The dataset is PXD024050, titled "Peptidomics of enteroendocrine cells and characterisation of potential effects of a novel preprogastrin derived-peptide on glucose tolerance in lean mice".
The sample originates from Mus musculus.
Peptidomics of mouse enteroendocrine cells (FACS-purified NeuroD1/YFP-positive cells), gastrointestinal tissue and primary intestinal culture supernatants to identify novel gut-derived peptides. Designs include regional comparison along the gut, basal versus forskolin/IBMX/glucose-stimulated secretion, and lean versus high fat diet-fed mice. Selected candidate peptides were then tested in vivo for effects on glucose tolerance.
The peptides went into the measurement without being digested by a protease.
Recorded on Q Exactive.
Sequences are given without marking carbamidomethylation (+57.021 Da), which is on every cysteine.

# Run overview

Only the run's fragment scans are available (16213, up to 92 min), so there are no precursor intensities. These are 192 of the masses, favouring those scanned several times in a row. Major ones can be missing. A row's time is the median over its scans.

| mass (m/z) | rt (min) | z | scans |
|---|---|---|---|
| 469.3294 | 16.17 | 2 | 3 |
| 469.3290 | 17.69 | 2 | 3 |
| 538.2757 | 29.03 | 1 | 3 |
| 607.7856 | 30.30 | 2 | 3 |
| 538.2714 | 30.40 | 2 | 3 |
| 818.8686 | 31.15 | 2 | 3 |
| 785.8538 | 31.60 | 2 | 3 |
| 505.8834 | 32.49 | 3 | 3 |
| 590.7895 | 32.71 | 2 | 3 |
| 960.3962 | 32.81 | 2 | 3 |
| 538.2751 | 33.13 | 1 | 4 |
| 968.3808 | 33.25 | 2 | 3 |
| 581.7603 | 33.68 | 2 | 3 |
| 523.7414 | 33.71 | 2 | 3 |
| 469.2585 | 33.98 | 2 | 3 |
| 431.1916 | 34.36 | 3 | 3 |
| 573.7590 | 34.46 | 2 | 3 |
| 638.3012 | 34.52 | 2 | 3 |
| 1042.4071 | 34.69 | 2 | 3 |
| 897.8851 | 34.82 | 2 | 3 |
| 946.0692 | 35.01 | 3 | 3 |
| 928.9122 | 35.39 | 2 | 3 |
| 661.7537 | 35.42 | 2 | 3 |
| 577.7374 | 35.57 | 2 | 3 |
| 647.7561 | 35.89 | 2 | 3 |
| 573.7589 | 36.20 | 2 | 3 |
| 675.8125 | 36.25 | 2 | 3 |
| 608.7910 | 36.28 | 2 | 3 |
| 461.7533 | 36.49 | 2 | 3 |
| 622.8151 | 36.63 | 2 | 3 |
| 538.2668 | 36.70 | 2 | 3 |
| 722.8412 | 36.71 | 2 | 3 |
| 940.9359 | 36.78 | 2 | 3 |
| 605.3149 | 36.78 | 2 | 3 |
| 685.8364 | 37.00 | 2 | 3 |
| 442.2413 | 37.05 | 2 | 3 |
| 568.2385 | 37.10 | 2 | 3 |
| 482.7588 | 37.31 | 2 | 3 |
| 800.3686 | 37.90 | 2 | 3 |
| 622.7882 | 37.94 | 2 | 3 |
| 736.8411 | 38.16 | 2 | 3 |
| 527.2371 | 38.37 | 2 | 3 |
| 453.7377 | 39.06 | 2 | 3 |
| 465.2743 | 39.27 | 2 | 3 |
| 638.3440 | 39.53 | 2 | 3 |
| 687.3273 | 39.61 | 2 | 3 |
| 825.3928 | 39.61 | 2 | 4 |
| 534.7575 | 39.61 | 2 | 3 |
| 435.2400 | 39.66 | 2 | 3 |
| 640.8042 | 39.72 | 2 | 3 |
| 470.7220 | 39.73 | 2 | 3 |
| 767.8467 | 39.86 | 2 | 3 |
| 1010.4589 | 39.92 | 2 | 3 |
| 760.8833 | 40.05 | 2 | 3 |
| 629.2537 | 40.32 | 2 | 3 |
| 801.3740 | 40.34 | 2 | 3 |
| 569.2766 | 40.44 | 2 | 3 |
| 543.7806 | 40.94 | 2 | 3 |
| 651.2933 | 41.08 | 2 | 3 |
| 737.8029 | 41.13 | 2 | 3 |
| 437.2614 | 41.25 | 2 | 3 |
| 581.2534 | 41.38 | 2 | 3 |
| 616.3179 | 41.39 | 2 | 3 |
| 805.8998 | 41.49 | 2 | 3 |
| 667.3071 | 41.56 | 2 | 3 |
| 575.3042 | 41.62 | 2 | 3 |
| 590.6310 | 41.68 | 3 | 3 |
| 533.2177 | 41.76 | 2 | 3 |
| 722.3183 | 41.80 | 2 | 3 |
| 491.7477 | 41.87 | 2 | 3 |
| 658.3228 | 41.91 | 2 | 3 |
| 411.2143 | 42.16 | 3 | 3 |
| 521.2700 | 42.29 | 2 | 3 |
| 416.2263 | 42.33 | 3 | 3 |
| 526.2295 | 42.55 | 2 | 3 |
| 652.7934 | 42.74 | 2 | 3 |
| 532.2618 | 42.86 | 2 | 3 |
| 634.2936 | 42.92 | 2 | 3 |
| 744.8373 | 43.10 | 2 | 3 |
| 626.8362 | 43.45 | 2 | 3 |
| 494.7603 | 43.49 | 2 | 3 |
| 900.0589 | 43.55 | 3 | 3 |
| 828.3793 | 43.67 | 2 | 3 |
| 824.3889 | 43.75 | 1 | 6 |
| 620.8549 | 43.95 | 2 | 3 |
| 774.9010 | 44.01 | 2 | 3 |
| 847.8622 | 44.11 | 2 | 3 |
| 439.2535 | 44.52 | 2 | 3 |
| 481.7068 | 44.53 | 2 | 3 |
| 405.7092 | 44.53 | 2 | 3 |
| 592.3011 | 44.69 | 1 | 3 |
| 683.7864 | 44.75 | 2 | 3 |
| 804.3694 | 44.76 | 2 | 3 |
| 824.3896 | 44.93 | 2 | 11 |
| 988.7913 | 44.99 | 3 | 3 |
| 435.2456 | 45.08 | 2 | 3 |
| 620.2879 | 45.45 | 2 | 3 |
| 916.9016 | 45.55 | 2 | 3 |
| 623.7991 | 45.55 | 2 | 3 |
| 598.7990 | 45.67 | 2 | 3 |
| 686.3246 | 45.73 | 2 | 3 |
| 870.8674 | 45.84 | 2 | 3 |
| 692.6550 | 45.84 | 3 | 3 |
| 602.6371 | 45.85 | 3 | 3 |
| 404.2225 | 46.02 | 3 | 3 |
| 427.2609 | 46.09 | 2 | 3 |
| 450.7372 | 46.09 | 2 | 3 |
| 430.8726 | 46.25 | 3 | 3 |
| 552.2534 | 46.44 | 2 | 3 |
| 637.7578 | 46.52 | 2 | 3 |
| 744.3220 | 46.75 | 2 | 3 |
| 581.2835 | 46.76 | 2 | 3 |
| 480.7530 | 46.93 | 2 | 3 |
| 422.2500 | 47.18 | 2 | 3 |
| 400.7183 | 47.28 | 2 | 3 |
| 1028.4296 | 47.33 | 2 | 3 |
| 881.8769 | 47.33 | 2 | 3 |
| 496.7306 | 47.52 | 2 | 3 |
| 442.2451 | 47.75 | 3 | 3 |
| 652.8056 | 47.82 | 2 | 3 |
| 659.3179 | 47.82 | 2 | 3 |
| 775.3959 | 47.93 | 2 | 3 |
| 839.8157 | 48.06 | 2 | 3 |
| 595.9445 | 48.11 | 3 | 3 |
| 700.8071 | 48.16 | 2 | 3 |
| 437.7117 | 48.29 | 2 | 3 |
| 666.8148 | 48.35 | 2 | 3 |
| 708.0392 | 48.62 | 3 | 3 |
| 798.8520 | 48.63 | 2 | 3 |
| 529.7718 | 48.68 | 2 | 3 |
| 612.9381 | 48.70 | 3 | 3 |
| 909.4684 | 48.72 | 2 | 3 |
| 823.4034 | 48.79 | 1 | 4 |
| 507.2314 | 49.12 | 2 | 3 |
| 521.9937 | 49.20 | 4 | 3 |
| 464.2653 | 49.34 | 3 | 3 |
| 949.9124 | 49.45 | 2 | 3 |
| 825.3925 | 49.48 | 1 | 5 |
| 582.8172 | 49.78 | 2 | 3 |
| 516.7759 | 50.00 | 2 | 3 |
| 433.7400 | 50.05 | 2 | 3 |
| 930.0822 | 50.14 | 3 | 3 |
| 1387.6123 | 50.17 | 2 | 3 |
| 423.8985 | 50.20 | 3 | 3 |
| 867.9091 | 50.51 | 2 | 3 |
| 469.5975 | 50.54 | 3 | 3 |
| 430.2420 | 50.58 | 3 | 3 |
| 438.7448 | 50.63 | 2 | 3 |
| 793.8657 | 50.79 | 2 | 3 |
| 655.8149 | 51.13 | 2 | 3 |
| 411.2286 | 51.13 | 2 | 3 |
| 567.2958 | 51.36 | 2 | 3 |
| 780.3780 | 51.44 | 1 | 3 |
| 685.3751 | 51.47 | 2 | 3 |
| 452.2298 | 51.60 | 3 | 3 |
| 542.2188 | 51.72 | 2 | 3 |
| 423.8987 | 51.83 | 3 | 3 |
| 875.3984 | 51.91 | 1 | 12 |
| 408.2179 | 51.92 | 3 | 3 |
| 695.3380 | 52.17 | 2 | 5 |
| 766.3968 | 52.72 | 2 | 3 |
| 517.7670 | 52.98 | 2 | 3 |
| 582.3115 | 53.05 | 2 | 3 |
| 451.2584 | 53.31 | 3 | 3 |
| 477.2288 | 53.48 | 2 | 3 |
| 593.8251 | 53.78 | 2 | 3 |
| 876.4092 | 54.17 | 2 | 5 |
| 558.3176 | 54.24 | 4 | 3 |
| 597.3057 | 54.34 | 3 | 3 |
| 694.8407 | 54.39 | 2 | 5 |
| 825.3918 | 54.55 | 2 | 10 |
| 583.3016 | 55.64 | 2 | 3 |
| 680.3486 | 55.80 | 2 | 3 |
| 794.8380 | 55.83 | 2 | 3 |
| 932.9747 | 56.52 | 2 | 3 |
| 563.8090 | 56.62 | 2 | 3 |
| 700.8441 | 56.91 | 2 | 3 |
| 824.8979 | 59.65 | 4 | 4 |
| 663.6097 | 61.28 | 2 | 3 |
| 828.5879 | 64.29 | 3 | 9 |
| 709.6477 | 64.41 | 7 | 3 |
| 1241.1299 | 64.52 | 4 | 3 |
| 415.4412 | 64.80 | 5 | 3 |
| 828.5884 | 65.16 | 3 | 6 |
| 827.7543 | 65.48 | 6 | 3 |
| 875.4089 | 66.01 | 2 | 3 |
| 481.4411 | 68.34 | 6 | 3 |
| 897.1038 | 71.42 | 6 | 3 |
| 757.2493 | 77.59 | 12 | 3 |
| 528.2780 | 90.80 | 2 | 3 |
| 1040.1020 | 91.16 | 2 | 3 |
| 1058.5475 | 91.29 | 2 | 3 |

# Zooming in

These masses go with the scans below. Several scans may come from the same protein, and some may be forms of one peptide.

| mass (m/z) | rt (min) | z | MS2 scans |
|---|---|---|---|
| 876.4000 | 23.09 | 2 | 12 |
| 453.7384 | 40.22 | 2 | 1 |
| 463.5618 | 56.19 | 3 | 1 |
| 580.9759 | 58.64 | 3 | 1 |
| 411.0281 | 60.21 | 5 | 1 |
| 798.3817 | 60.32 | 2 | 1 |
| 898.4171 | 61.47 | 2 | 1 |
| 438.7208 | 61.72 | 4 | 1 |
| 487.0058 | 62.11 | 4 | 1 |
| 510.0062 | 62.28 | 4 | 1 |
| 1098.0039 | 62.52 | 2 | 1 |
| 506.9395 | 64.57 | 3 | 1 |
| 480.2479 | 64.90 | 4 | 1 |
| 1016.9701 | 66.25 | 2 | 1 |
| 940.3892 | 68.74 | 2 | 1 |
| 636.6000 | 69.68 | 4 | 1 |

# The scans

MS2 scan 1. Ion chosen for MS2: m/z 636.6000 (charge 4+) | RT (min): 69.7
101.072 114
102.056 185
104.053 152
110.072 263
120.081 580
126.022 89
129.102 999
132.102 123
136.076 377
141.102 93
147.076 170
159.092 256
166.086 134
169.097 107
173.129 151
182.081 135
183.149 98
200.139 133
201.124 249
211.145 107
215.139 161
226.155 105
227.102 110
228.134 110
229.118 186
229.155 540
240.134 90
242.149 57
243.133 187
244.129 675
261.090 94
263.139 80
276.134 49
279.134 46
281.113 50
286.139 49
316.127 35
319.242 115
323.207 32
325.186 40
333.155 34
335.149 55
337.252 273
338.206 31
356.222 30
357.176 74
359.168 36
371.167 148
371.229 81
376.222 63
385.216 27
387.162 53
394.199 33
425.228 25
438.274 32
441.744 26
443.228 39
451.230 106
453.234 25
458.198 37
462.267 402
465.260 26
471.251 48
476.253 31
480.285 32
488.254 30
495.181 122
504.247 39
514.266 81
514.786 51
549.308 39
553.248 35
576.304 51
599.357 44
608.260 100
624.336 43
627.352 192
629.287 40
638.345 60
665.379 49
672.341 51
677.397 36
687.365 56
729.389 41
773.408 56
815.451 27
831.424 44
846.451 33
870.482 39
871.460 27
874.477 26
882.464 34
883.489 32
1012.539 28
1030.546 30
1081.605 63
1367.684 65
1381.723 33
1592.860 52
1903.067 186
Labelled peaks: -
Top candidate: no reliable match

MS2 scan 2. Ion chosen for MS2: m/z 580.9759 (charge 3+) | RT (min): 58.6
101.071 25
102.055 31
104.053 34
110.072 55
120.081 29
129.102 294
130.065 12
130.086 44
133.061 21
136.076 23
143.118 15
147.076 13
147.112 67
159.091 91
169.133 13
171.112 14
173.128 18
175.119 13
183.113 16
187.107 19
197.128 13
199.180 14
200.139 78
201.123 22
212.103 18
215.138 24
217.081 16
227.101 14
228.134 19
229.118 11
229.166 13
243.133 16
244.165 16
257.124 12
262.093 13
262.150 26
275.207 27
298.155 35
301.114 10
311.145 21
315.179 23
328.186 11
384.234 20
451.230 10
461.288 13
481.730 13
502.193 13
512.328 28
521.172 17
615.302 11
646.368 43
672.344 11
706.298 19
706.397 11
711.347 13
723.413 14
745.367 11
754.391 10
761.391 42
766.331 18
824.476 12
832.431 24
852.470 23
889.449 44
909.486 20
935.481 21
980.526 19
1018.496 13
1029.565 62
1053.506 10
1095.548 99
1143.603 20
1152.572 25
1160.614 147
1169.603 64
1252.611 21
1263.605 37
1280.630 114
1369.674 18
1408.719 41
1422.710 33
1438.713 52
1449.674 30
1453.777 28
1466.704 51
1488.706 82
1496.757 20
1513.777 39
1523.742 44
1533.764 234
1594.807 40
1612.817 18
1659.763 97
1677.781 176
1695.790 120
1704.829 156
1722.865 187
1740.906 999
Labelled peaks:
* 147.112 = y1 +K
* 275.207 = y2 +K
* 461.288 = y3 +W
* 646.368 = y5 +GQ
* 761.391 = y6 +D
* 832.431 = y7 +A
* 889.449 = y8 +G
* 1018.496 = y9 +E
* 615.302 = y11 2+ +PN
* 1513.777 = y13 +RK
* 228.134 = b2 +NI
* 384.234 = b3 +R
* 512.328 = b4 +K
* 852.470 = b7 +PNE
* 909.486 = b8 +G
* 980.526 = b9 +A
* 1095.548 = b10 +D
* 1152.572 = b11 +G
* 1280.630 = b12 +Q
* 1466.704 = b13 +W
* 1594.807 = b14 +K
* 129.102 = y1-H2O
* 130.086 = y1-NH3
* 1496.757 = y13-NH3
* 706.397 = b6-NH3
* 1263.605 = b12-NH3
* 1449.674 = b13-NH3
* 200.139 = a2
* 824.476 = a7
* 1438.713 = a13
* 1740.906 = precursor
* 301.114 = NEG internal
* 101.071 = Q immonium
* 102.055 = E immonium
* 159.091 = W immonium
Top candidate: NIRKPNEGADGQWKK (99%)

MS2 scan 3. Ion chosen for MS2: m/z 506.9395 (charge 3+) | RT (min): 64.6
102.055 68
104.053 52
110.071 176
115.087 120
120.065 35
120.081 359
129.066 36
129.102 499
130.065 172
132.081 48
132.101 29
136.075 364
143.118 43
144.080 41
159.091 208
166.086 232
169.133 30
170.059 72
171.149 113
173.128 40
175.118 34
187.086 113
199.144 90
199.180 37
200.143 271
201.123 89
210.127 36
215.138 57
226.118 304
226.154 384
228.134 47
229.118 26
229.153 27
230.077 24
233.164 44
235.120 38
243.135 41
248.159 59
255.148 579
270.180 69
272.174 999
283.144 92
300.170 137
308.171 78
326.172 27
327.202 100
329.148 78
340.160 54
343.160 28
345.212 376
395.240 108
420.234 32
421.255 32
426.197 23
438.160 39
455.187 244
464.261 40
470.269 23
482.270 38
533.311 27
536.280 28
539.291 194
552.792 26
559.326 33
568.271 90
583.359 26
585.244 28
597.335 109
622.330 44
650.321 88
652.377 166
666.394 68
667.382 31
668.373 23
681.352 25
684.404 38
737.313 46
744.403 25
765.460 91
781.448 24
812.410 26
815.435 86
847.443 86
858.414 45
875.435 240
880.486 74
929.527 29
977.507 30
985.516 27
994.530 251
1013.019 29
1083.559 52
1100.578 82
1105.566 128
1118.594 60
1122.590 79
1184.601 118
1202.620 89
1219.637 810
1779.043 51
Labelled peaks:
* 120.065 = y1 +T
* 248.159 = y2 +K
* 345.212 = y3 +P
* 482.270 = y4 +H
* 539.291 = y5 +G
* 652.377 = y6 +L
* 765.460 = y7 +L
* 880.486 = y8 +D
* 994.530 = y9 +N
* 1122.590 = y10 +Q
* 1219.637 = y11 +P
* 300.170 = b2 +WL
* 102.055 = y1-H2O
* 327.202 = y3-H2O
* 464.261 = y4-H2O
* 977.507 = y9-NH3
* 1105.566 = y10-NH3
* 552.792 = y10-H2O 2+
* 1202.620 = y11-NH3
* 272.174 = a2
* 308.171 = LGH internal
* 340.160 = PQN internal
* 343.160 = NDL internal
* 420.234 = GHPK internal
* 421.255 = LLGH internal
* 455.187 = PQND internal
* 568.271 = PQNDL internal
* 681.352 = PQNDLL internal
* 110.071 = H immonium
* 159.091 = W immonium
Top candidate: WLPQNDLLGHPKT (70%); or WIPQNDLLGHPKT (30%)

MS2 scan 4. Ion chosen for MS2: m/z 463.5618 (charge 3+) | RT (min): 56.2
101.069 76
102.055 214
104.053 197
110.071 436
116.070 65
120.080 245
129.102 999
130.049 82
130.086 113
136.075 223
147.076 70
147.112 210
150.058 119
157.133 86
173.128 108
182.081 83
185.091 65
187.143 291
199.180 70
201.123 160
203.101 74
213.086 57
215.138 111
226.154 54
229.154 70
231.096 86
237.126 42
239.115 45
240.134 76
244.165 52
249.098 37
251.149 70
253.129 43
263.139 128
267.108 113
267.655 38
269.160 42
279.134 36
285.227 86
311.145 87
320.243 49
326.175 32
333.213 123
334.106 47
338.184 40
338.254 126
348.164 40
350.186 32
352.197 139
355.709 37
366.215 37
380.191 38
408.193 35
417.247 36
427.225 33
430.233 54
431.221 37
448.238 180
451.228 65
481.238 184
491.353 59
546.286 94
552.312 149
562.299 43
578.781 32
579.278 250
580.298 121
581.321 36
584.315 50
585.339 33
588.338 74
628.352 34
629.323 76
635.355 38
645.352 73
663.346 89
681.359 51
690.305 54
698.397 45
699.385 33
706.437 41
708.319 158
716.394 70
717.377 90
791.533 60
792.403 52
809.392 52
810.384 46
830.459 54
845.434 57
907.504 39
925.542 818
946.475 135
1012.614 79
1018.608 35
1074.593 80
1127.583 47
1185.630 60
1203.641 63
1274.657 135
Labelled peaks:
* 147.112 = y1 +K
* 333.213 = y3 +SV
* 448.238 = y4 +D
* 579.278 = y5 +M
* 708.319 = y6 +E
* 215.138 = b2 +TI
* 352.197 = b3 +H
* 481.238 = b4 +E
* 580.298 = b5 +V
* 681.359 = b6 +T
* 810.384 = b7 +E
* 129.102 = y1-H2O
* 130.086 = y1-NH3
* 229.154 = y2-NH3
* 430.233 = y4-H2O
* 690.305 = y6-H2O
* 562.299 = b5-H2O
* 663.346 = b6-H2O
* 187.143 = a2
* 552.312 = a5
* 334.106 = MDS internal
* 380.191 = IHE internal
* 102.055 = E immonium
* 104.053 = M immonium
* 110.071 = H immonium
Top candidate: TIHEVTEMDSVK (99%)

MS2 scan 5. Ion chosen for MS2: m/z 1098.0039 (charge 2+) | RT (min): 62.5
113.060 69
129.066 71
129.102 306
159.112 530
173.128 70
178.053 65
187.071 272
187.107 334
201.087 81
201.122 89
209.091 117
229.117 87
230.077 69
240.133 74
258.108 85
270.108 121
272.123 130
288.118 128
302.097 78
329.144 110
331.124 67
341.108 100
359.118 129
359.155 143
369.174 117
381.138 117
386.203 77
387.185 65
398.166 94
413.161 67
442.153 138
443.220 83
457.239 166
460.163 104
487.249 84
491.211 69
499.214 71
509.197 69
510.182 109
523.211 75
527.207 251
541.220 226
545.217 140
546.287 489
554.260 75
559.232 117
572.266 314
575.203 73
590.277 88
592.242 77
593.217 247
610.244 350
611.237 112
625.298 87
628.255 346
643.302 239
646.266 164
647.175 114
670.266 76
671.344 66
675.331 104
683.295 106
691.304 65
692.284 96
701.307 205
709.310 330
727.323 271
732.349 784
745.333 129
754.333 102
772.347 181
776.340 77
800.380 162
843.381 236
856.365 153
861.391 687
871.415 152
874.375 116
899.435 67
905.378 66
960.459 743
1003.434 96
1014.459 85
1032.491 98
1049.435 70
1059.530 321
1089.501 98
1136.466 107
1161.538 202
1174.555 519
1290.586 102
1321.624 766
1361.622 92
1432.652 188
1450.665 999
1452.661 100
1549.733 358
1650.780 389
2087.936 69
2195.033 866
Labelled peaks:
* 546.287 = y6
* 675.331 = y7 +E
* 732.349 = y8 +G
* 861.391 = y9 +E
* 960.459 = y10 +V
* 1059.530 = y11 +V
* 1174.555 = y12 +D
* 1321.624 = y13 +F
* 1450.665 = y14 +E
* 1549.733 = y15 +V
* 1650.780 = y16 +T
* 187.107 = b2 +SV
* 359.155 = b4 +GD
* 545.217 = b6 +GE
* 646.266 = b7 +T
* 745.333 = b8 +V
* 874.375 = b9 +E
* 1136.466 = b11 +FD
* 272.123 = y3-H2O
* 843.381 = y9-H2O
* 1432.652 = y14-H2O
* 398.166 = b5-H2O
* 527.207 = b6-H2O
* 628.255 = b7-H2O
* 727.323 = b8-H2O
* 856.365 = b9-H2O
* 1003.434 = b10-H2O
* 2087.936 = b21-H2O
* 159.112 = a2
* 129.066 = GA internal
* 173.128 = TV-CO internal
* 187.071 = GE internal
* 201.087 = AE internal
* 201.122 = TV internal
* 229.117 = VE internal
* 230.077 = GDG internal
* 258.108 = GAE internal
* 270.108 = GET-H2O internal
* 288.118 = GET internal
* 302.097 = DGE internal
* 329.144 = VGDG internal
* 359.118 = GDGE internal
* 386.203 = EKGA internal
* 387.185 = GETV internal
* 491.211 = VEFD internal
Top candidate: SVGDGETVEFDVVEGEKGAEAA (99%)

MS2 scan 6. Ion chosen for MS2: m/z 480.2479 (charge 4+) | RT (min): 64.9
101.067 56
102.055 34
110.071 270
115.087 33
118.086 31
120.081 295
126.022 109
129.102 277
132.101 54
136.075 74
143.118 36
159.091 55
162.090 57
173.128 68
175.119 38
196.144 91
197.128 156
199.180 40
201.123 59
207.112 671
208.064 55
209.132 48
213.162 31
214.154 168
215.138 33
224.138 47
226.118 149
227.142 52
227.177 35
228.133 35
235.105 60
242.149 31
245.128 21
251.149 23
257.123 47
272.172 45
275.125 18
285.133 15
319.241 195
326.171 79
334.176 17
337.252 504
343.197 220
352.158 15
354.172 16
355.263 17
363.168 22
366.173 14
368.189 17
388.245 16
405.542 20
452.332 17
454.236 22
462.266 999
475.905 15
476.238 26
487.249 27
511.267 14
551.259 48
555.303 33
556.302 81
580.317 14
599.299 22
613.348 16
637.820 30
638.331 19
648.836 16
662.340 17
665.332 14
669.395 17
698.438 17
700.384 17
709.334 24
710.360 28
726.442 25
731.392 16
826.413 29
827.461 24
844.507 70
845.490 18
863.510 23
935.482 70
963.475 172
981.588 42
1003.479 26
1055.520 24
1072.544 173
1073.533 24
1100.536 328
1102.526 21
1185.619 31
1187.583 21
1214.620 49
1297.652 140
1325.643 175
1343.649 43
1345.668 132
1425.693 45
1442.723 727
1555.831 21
Labelled peaks:
* 118.086 = y1 +V
* 343.197 = y3 +PQ
* 637.820 = y10 2+
* 1345.668 = y11 +A
* 1442.723 = y12 +P
* 1555.831 = y13 +L
* 235.105 = b2 +SF
* 363.168 = b3 +Q
* 228.133 = y2-H2O
* 326.171 = y3-NH3
* 1425.693 = y12-NH3
* 207.112 = a2
* 102.055 = E immonium
* 110.071 = H immonium
* 120.081 = F immonium
Top candidate: SFQLPAERFPQHHPQV (90%)

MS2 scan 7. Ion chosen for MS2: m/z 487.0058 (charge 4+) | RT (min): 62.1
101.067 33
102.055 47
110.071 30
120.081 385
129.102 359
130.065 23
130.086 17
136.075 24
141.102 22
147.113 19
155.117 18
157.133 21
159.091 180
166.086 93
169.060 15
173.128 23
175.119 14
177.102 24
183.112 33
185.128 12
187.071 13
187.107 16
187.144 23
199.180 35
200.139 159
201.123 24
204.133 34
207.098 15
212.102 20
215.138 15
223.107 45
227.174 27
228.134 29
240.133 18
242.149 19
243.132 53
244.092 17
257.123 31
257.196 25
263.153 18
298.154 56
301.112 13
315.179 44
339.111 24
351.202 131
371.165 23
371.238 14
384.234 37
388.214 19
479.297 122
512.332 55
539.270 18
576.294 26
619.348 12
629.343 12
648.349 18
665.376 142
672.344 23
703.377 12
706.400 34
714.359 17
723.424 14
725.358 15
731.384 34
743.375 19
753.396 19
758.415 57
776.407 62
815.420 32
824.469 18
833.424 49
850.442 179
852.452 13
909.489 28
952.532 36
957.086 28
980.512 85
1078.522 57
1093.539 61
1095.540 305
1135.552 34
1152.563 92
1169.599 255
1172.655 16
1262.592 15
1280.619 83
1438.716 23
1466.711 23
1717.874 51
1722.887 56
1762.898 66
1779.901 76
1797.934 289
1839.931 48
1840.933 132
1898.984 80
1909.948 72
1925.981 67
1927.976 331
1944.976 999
Compared with scan 2, this peptide measures about 204.09 Da heavier. Recurring here: that scan's b2, b3, b4, b8, b10, b11, b12 and b13. Shifted by that mass: scan 2's y1 to 351.202 (y3 here), y2 to 479.297 (y4 here), y3 to 665.376 (y5 here), y8 to 1093.539 (y10 here), y13 to 1717.874 (y15 here).
Labelled peaks:
* 166.086 = y1 +F
* 223.107 = y2 +G
* 351.202 = y3 +K
* 479.297 = y4 +K
* 665.376 = y5 +W
* 1093.539 = y10
* 1717.874 = y15
* 228.134 = b2 +NI
* 384.234 = b3 +R
* 512.332 = b4 +K
* 723.424 = b6 +PN
* 909.489 = b8 +EG
* 1095.540 = b10 +AD
* 1152.563 = b11 +G
* 1280.619 = b12 +Q
* 1466.711 = b13 +W
* 1722.887 = b15 +KK
* 1779.901 = b16 +G
* 648.349 = y5-NH3
* 776.407 = y6-NH3
* 833.424 = y7-NH3
* 706.400 = b6-NH3
* 1078.522 = b10-NH3
* 539.270 = b10-H2O 2+
* 1135.552 = b11-NH3
* 1762.898 = b16-NH3
* 200.139 = a2
* 1438.716 = a13
* 169.060 = EG-H2O internal
* 187.071 = EG internal
* 212.102 = PN internal
* 244.092 = NE internal
* 257.196 = KK internal
* 301.112 = NEG internal
* 315.179 = WK internal
* 102.055 = E immonium
* 120.081 = F immonium
* 159.091 = W immonium
Top candidate: NIRKPNEGADGQWKKGF (99%)

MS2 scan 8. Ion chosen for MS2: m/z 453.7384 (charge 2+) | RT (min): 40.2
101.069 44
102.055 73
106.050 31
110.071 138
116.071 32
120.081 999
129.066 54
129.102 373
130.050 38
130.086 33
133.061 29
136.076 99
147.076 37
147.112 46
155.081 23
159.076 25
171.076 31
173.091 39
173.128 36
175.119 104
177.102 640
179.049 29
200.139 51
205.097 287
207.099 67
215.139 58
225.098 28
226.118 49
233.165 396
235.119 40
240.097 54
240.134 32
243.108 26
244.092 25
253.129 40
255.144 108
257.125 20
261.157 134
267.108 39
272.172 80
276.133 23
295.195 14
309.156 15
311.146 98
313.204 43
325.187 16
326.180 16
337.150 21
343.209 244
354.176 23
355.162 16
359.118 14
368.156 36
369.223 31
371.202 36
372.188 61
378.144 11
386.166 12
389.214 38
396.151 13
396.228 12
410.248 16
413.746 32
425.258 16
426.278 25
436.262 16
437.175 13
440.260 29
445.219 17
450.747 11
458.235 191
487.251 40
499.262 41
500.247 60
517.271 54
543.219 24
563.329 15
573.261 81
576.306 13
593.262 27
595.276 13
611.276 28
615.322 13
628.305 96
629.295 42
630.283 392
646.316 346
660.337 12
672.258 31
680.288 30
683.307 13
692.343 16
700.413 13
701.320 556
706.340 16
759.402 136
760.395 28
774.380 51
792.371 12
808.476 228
Labelled peaks: -
Top candidate: unassigned

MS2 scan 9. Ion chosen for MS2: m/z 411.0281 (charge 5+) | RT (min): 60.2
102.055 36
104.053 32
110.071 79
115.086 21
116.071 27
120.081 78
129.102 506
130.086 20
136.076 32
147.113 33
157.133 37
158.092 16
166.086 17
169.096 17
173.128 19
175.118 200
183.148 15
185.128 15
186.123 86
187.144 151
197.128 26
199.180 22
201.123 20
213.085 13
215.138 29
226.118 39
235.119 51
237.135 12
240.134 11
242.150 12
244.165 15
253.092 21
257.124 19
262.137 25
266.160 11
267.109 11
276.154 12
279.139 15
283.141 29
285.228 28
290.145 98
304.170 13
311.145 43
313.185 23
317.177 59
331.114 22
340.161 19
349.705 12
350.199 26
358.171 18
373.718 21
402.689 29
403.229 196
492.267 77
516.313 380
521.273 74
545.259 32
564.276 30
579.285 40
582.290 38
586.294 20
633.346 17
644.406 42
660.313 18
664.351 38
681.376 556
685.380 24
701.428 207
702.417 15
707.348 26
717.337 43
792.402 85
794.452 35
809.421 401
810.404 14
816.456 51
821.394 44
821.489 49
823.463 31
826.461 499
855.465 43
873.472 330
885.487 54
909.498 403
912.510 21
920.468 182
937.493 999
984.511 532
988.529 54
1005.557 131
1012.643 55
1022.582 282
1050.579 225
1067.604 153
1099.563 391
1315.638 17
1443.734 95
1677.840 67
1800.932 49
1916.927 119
Labelled peaks:
* 175.118 = y1 +R
* 290.145 = y2 +D
* 403.229 = y3 +I
* 516.313 = y4 +L
* 644.406 = y5 +K
* 701.428 = y6 +G
* 816.456 = y7 +D
* 873.472 = y8 +G
* 681.376 = b6
* 937.493 = b8 +QQ
* 1050.579 = b9 +L
* 158.092 = y1-NH3
* 855.465 = y8-H2O
* 984.511 = y9-NH3
* 492.267 = y9-H2O 2+
* 664.351 = b6-NH3
* 792.402 = b7-NH3
* 920.468 = b8-NH3
* 129.102 = a2
* 909.498 = a8
* 1022.582 = a9
* 186.123 = GK internal
* 213.085 = PD internal
* 242.150 = QL internal
* 257.124 = QQ internal
* 358.171 = GDGK internal
* 582.290 = PDQQL internal
Top candidate: VGRRPDQQLQGDGKLIDR (99%)

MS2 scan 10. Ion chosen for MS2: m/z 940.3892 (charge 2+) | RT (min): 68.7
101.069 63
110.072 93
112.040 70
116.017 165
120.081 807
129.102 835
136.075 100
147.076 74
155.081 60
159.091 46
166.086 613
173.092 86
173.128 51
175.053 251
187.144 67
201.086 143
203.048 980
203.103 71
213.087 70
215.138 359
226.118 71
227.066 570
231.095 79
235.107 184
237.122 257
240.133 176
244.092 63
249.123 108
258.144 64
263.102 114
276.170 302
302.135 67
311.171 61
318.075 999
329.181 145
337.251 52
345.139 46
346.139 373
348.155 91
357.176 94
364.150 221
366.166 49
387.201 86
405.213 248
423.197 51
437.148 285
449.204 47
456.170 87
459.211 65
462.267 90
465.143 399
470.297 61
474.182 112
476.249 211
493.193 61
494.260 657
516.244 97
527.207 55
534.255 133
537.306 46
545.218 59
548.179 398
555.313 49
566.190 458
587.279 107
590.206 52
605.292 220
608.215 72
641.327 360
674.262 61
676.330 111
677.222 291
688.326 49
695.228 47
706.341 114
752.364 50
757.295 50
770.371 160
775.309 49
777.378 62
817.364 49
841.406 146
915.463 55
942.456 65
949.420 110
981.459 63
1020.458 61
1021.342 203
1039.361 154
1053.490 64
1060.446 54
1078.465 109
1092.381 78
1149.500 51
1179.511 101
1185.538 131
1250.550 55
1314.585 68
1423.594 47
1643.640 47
Labelled peaks:
* 166.086 = y1 +F
* 237.122 = y2 +A
* 366.166 = y3 +E
* 494.260 = y4 +K
* 641.327 = y5 +F
* 770.371 = y6 +E
* 841.406 = y7 +A
* 942.456 = y8 +T
* 1185.538 = y10 +DQ
* 1314.585 = y11 +E
* 203.048 = b1 +[Acetyl]-C
* 318.075 = b2 +D
* 465.143 = b3 +F
* 566.190 = b4 +T
* 695.228 = b5 +E
* 1039.361 = b8 +DQT
* 1643.640 = b13
* 348.155 = y3-H2O
* 476.249 = y4-H2O
* 752.364 = y6-H2O
* 1053.490 = y9-NH3
* 548.179 = b4-H2O
* 677.222 = b5-H2O
* 1092.381 = b9-H2O
* 175.053 = a1
* 437.148 = a3
* 155.081 = TA-H2O internal
* 173.092 = TA internal
* 201.086 = AE internal
* 203.103 = TE-CO internal
* 213.087 = TE-H2O internal
* 231.095 = TE internal
* 235.107 = DF-CO internal
* 240.133 = KE-H2O internal
* 244.092 = DQ internal
* 249.123 = FT internal
* 258.144 = KE internal
* 263.102 = DF internal
* 276.170 = FK internal
* 302.135 = TAE internal
* 311.171 = KEA-H2O internal
* 329.181 = KEA internal
* 345.139 = DQT internal
* 346.139 = DFT-H2O internal
* 364.150 = DFT internal
* 387.201 = EFK-H2O internal
* 405.213 = EFK internal
* 449.204 = TAEF internal
* 474.182 = TEDQ internal
* 493.193 = DFTE internal
* 534.255 = EFKE internal
* 101.069 = Q immonium
* 120.081 = F immonium
Top candidate: [Acetyl]-CDFTEDQTAEFKEAF (99%)

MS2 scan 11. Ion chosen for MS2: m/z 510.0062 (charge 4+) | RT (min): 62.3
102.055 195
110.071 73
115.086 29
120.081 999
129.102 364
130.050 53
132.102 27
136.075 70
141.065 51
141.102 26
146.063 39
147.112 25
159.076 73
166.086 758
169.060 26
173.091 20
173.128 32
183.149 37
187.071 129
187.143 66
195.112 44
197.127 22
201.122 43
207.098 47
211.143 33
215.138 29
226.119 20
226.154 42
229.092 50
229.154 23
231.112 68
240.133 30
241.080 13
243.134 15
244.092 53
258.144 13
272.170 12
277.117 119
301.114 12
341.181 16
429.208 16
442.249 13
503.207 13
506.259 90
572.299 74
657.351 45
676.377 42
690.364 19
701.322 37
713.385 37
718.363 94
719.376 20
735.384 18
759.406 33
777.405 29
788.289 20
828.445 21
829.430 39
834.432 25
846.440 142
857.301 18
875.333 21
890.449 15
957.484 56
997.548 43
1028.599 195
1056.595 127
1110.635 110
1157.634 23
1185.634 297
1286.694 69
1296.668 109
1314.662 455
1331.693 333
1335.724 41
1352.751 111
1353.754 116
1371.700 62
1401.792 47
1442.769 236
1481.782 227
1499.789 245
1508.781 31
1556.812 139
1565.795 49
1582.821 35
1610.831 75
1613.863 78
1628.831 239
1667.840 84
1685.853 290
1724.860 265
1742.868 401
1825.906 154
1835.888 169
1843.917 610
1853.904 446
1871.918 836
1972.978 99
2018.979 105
Labelled peaks:
* 166.086 = y1 +F
* 442.249 = b3 +ERR
* 718.363 = b5 +FE
* 1056.595 = b8 +KPL
* 1185.634 = b9 +E
* 1442.769 = b11 +EK
* 1499.789 = b12 +G
* 1628.831 = b13 +E
* 1685.853 = b14 +G
* 1742.868 = b15 +G
* 1871.918 = b16 +E
* 277.117 = y2-H2O
* 828.445 = b6-H2O
* 829.430 = b6-NH3
* 1296.668 = b10-H2O
* 1481.782 = b12-H2O
* 1610.831 = b13-H2O
* 1667.840 = b14-H2O
* 834.432 = b14-H2O 2+
* 1724.860 = b15-H2O
* 1853.904 = b16-H2O
* 102.055 = a1
* 690.364 = a5
* 1028.599 = a8
* 1157.634 = a9
* 1843.917 = a16
* 159.076 = GE-CO internal
* 169.060 = GE-H2O internal
* 183.149 = PL-CO internal
* 187.071 = GE internal
* 211.143 = PL internal
* 215.138 = LE-CO internal
* 226.154 = KP internal
* 240.133 = EK-H2O internal
* 243.134 = LE internal
* 244.092 = GEG internal
* 258.144 = EK internal
* 301.114 = GEGG internal
* 120.081 = F immonium
Top candidate: ERRFEKPLEEKGEGGEF (99%)

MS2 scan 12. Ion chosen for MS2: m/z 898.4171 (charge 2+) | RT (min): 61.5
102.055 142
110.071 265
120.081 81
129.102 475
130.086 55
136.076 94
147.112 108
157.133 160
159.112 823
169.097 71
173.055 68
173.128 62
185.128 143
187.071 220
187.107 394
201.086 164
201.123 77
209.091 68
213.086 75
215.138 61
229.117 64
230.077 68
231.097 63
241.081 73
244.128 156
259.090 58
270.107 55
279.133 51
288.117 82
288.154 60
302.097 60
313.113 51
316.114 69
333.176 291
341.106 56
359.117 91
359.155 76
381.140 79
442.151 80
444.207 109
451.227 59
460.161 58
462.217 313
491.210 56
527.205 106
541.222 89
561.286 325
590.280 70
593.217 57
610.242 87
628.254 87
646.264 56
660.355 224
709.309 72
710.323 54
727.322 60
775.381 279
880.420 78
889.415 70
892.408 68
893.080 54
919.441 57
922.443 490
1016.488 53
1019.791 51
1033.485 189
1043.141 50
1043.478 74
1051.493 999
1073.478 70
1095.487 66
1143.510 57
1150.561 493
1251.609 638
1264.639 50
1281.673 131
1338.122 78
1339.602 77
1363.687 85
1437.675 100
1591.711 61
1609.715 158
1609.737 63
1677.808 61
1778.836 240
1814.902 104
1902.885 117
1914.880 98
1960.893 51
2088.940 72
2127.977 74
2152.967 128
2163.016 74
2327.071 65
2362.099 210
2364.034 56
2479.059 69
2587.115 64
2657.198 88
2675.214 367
Relative to scan 5, the neutral mass is about 399.17 Da lighter. Recurring here: that scan's b2, b4 and b7. Shifted by that mass: that scan's y6 to 147.112 (y1 here), y8 to 333.176 (y3 here), y9 to 462.217 (y4 here), y10 to 561.286 (y5 here), y11 to 660.355 (y6 here).
Labelled peaks:
* 147.112 = y1 +K
* 333.176 = y3 +GE
* 462.217 = y4 +E
* 561.286 = y5 +V
* 660.355 = y6 +V
* 775.381 = y7 +D
* 922.443 = y8 +F
* 1051.493 = y9 +E
* 1150.561 = y10 +V
* 1251.609 = y11 +T
* 1437.675 = y13 +GE
* 1609.715 = y15 +GD
* 187.107 = b2 +SV
* 244.128 = b3 +G
* 359.155 = b4 +D
* 646.264 = b7 +GET
* 129.102 = y1-H2O
* 130.086 = y1-NH3
* 444.207 = y4-H2O
* 1033.485 = y9-H2O
* 1591.711 = y15-H2O
* 169.097 = b2-H2O
* 527.205 = b6-H2O
* 628.254 = b7-H2O
* 727.322 = b8-H2O
* 159.112 = a2
* 889.415 = precursor-H2O 2+
* 173.055 = GD internal
* 173.128 = TV-CO internal
* 187.071 = GE internal
* 201.123 = TV internal
* 213.086 = ET-H2O internal
* 229.117 = VE internal
* 230.077 = GDG internal
* 231.097 = ET internal
* 270.107 = GET-H2O internal
* 288.117 = GET internal
* 302.097 = DGE internal
* 316.114 = EGE internal
* 359.117 = GDGE internal
* 491.210 = VEFD internal
* 102.055 = E immonium
* 120.081 = F immonium
Top candidate: SVGDGETVEFDVVEGEK (99%)

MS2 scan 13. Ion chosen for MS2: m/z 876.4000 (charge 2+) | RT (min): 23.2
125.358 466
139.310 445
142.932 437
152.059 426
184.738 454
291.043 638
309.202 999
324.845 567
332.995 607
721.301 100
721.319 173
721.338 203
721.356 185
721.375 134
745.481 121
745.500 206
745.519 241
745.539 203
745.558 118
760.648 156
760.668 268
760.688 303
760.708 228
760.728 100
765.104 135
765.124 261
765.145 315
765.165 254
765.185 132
Labelled peaks:
* 721.301 = y7
* 721.375 = b6
Top candidate: FEKGMKYFADDTQTA (60%); or other (40%)

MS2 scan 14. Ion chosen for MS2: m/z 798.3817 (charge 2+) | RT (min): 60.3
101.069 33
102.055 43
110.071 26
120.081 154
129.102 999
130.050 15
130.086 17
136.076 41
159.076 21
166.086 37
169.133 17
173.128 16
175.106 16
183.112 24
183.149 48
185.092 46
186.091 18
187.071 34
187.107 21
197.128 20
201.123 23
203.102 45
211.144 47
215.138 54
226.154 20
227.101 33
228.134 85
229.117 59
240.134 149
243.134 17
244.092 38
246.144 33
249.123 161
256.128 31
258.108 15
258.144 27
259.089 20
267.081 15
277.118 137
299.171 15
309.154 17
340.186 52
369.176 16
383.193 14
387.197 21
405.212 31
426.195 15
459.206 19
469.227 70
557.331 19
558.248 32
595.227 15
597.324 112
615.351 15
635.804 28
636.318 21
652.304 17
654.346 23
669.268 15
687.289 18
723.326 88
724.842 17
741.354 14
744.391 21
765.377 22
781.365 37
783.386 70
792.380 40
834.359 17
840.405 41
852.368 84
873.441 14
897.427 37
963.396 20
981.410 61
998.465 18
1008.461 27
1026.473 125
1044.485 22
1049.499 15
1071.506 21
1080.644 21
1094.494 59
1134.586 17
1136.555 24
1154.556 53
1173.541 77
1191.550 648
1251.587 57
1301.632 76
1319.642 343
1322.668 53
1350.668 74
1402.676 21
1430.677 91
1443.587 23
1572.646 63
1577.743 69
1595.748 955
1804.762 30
Compared with scan 11, the neutral mass is about 441.25 Da lighter. Shared peaks include that scan's y1. Moved by the same mass: that scan's b5 to 277.118 (b2 here), b8 to 615.351 (b5 here), b9 to 744.391 (b6 here), b15 to 1301.632 (b12 here), b16 to 1430.677 (b13 here).
Labelled peaks:
* 166.086 = y1 +F
* 595.227 = y6
* 723.326 = y7 +K
* 852.368 = y8 +E
* 981.410 = y9 +E
* 1094.494 = y10 +L
* 1191.550 = y11 +P
* 1319.642 = y12 +K
* 724.842 = y13 2+ +E
* 277.118 = b2 +FE
* 405.212 = b3 +K
* 615.351 = b5 +PL
* 744.391 = b6 +E
* 873.441 = b7 +E
* 1301.632 = b12
* 1430.677 = b13 +E
* 834.359 = y8-H2O
* 963.396 = y9-H2O
* 1173.541 = y11-H2O
* 387.197 = b3-H2O
* 249.123 = a2
* 1402.676 = a13
* 1595.748 = precursor
* 244.092 = GEG internal
* 340.186 = PLE internal
* 469.227 = PLEE internal
* 597.324 = PLEEK internal
* 654.346 = PLEEKG internal
* 102.055 = E immonium
* 120.081 = F immonium
Top candidate: FEKPLEEKGEGGEF (99%)

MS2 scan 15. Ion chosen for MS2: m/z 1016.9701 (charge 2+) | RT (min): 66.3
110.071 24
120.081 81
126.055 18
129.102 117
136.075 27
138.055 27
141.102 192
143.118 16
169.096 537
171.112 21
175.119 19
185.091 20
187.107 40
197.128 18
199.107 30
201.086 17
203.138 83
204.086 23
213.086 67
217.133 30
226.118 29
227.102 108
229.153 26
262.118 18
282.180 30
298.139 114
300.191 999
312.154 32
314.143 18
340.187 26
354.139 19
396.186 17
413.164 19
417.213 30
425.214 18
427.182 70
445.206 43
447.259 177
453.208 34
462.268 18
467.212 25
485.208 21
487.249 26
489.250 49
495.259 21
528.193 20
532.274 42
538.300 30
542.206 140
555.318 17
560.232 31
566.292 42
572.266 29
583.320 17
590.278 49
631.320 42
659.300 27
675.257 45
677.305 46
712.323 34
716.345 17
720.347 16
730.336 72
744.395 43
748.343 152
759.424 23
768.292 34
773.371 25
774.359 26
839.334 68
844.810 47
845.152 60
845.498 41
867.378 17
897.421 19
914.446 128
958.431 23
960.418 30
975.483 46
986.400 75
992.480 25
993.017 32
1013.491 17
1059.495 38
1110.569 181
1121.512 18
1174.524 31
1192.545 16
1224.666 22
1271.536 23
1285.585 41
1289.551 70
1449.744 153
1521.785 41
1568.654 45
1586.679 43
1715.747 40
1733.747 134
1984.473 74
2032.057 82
Labelled peaks:
* 203.138 = y2 +AL
* 300.191 = y3 +P
* 447.259 = y4 +F
* 744.395 = y7 +PEA
* 1285.585 = y12
* 590.278 = b6
* 677.305 = b7 +S
* 748.343 = b8 +A
* 960.418 = b10 +PD
* 1059.495 = b11 +V
* 1174.524 = b12 +D
* 1289.551 = b13 +D
* 1586.679 = b16 +PEA
* 1733.747 = b17 +F
* 867.378 = b17 2+
* 282.180 = y3-H2O
* 572.266 = b6-H2O
* 659.300 = b7-H2O
* 730.336 = b8-H2O
* 1271.536 = b13-H2O
* 1568.654 = b16-H2O
* 1715.747 = b17-H2O
* 720.347 = a8
* 298.139 = PEA internal
* 312.154 = PDV internal
* 413.164 = DPEA internal
* 427.182 = PDVD internal
* 445.206 = PEAF internal
* 542.206 = PDVDD internal
* 120.081 = F immonium
Top candidate: TDKSSASAPDVDDPEAFPAL (99%)

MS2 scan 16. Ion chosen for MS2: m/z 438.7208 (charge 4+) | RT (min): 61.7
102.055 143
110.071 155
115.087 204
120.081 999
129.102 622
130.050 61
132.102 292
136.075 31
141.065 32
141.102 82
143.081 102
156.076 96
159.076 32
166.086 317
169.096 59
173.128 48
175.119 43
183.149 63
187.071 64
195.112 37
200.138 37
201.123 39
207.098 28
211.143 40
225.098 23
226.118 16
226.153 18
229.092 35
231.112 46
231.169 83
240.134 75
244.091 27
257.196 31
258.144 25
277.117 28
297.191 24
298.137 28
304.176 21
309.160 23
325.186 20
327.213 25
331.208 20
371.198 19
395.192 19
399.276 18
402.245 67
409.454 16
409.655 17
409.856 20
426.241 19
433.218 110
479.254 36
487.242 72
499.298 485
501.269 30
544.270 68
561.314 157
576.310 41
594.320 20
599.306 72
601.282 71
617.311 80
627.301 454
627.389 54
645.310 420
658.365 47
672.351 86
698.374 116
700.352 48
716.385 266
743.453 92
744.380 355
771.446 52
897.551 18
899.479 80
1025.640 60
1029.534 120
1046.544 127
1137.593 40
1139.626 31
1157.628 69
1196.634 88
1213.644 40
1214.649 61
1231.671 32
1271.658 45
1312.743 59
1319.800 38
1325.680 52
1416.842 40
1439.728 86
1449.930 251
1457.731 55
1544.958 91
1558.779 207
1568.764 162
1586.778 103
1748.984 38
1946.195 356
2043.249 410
Compared with scan 14, the neutral mass is about 156.11 Da heavier. The peaks in common include that scan's y1. Moved by the same mass: that scan's b2 to 433.218 (b3 here), b3 to 561.314 (b4 here), b5 to 771.446 (b6 here), b7 to 1029.534 (b8 here), b12 to 1457.731 (b13 here).
Labelled peaks:
* 166.086 = y1 +F
* 304.176 = b2 +RF
* 433.218 = b3 +E
* 561.314 = b4 +K
* 658.365 = b5 +P
* 771.446 = b6 +L
* 1029.534 = b8 +EE
* 1157.628 = b9 +K
* 1214.649 = b10 +G
* 672.351 = b11 2+ +E
* 1457.731 = b13 +GG
* 1586.778 = b14 +E
* 277.117 = y2-H2O
* 1139.626 = b9-H2O
* 1196.634 = b10-H2O
* 1325.680 = b11-H2O
* 1439.728 = b13-H2O
* 1568.764 = b14-H2O
* 743.453 = a6
* 1558.779 = a14
* 244.091 = GEG internal
* 102.055 = E immonium
* 120.081 = F immonium
Top candidate: RFEKPLEEKGEGGEF (99%)

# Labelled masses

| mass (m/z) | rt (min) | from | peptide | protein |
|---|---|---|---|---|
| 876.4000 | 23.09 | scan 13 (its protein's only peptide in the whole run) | FEKGMKYFADDTQTA (uncertain) | Ufl1, if the peptide is right (rests on one peptide) |
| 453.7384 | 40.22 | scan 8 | unknown | - |
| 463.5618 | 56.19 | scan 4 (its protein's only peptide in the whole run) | TIHEVTEMDSVK | Eppk1 (rests on one peptide) |
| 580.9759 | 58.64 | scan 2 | NIRKPNEGADGQWKK | Serbp1 |
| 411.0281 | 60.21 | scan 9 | VGRRPDQQLQGDGKLIDR | Serbp1 |
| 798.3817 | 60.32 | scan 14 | FEKPLEEKGEGGEF | Serbp1 |
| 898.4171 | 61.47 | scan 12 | SVGDGETVEFDVVEGEK | Ybx1 (or a close relative) |
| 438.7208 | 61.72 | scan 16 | RFEKPLEEKGEGGEF | Serbp1 |
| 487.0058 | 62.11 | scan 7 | NIRKPNEGADGQWKKGF | Serbp1 |
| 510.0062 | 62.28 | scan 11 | ERRFEKPLEEKGEGGEF | Serbp1 |
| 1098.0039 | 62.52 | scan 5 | SVGDGETVEFDVVEGEKGAEAA | Ybx1 (or a close relative) |
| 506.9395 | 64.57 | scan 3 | WLPQNDLLGHPKT (I or L uncertain) | Ugt1a7 (or a close relative) |
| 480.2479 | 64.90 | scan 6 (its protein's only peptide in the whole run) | SFQLPAERFPQHHPQV | Nid1 (rests on one peptide) |
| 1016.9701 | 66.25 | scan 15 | TDKSSASAPDVDDPEAFPAL | Serbp1 |
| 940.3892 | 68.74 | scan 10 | [Acetyl]-CDFTEDQTAEFKEAF | Myl6 |
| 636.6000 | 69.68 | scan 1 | unknown | - |

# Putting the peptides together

- Scans 2, 7, 9, 11, 14, 15 and 16: 7 peptides of SERPINE1 mRNA-binding protein 1 (Serbp1, Q9CY58). These scans cover residues 109-126, 135-151, 306-322 and 387-406 of its 407 residues.
- Scans 5 and 12: 2 peptides of Y-box-binding protein 1 (Ybx1, P62960). These scans cover residues 100-121 of its 322 residues. Each could also come from a close relative.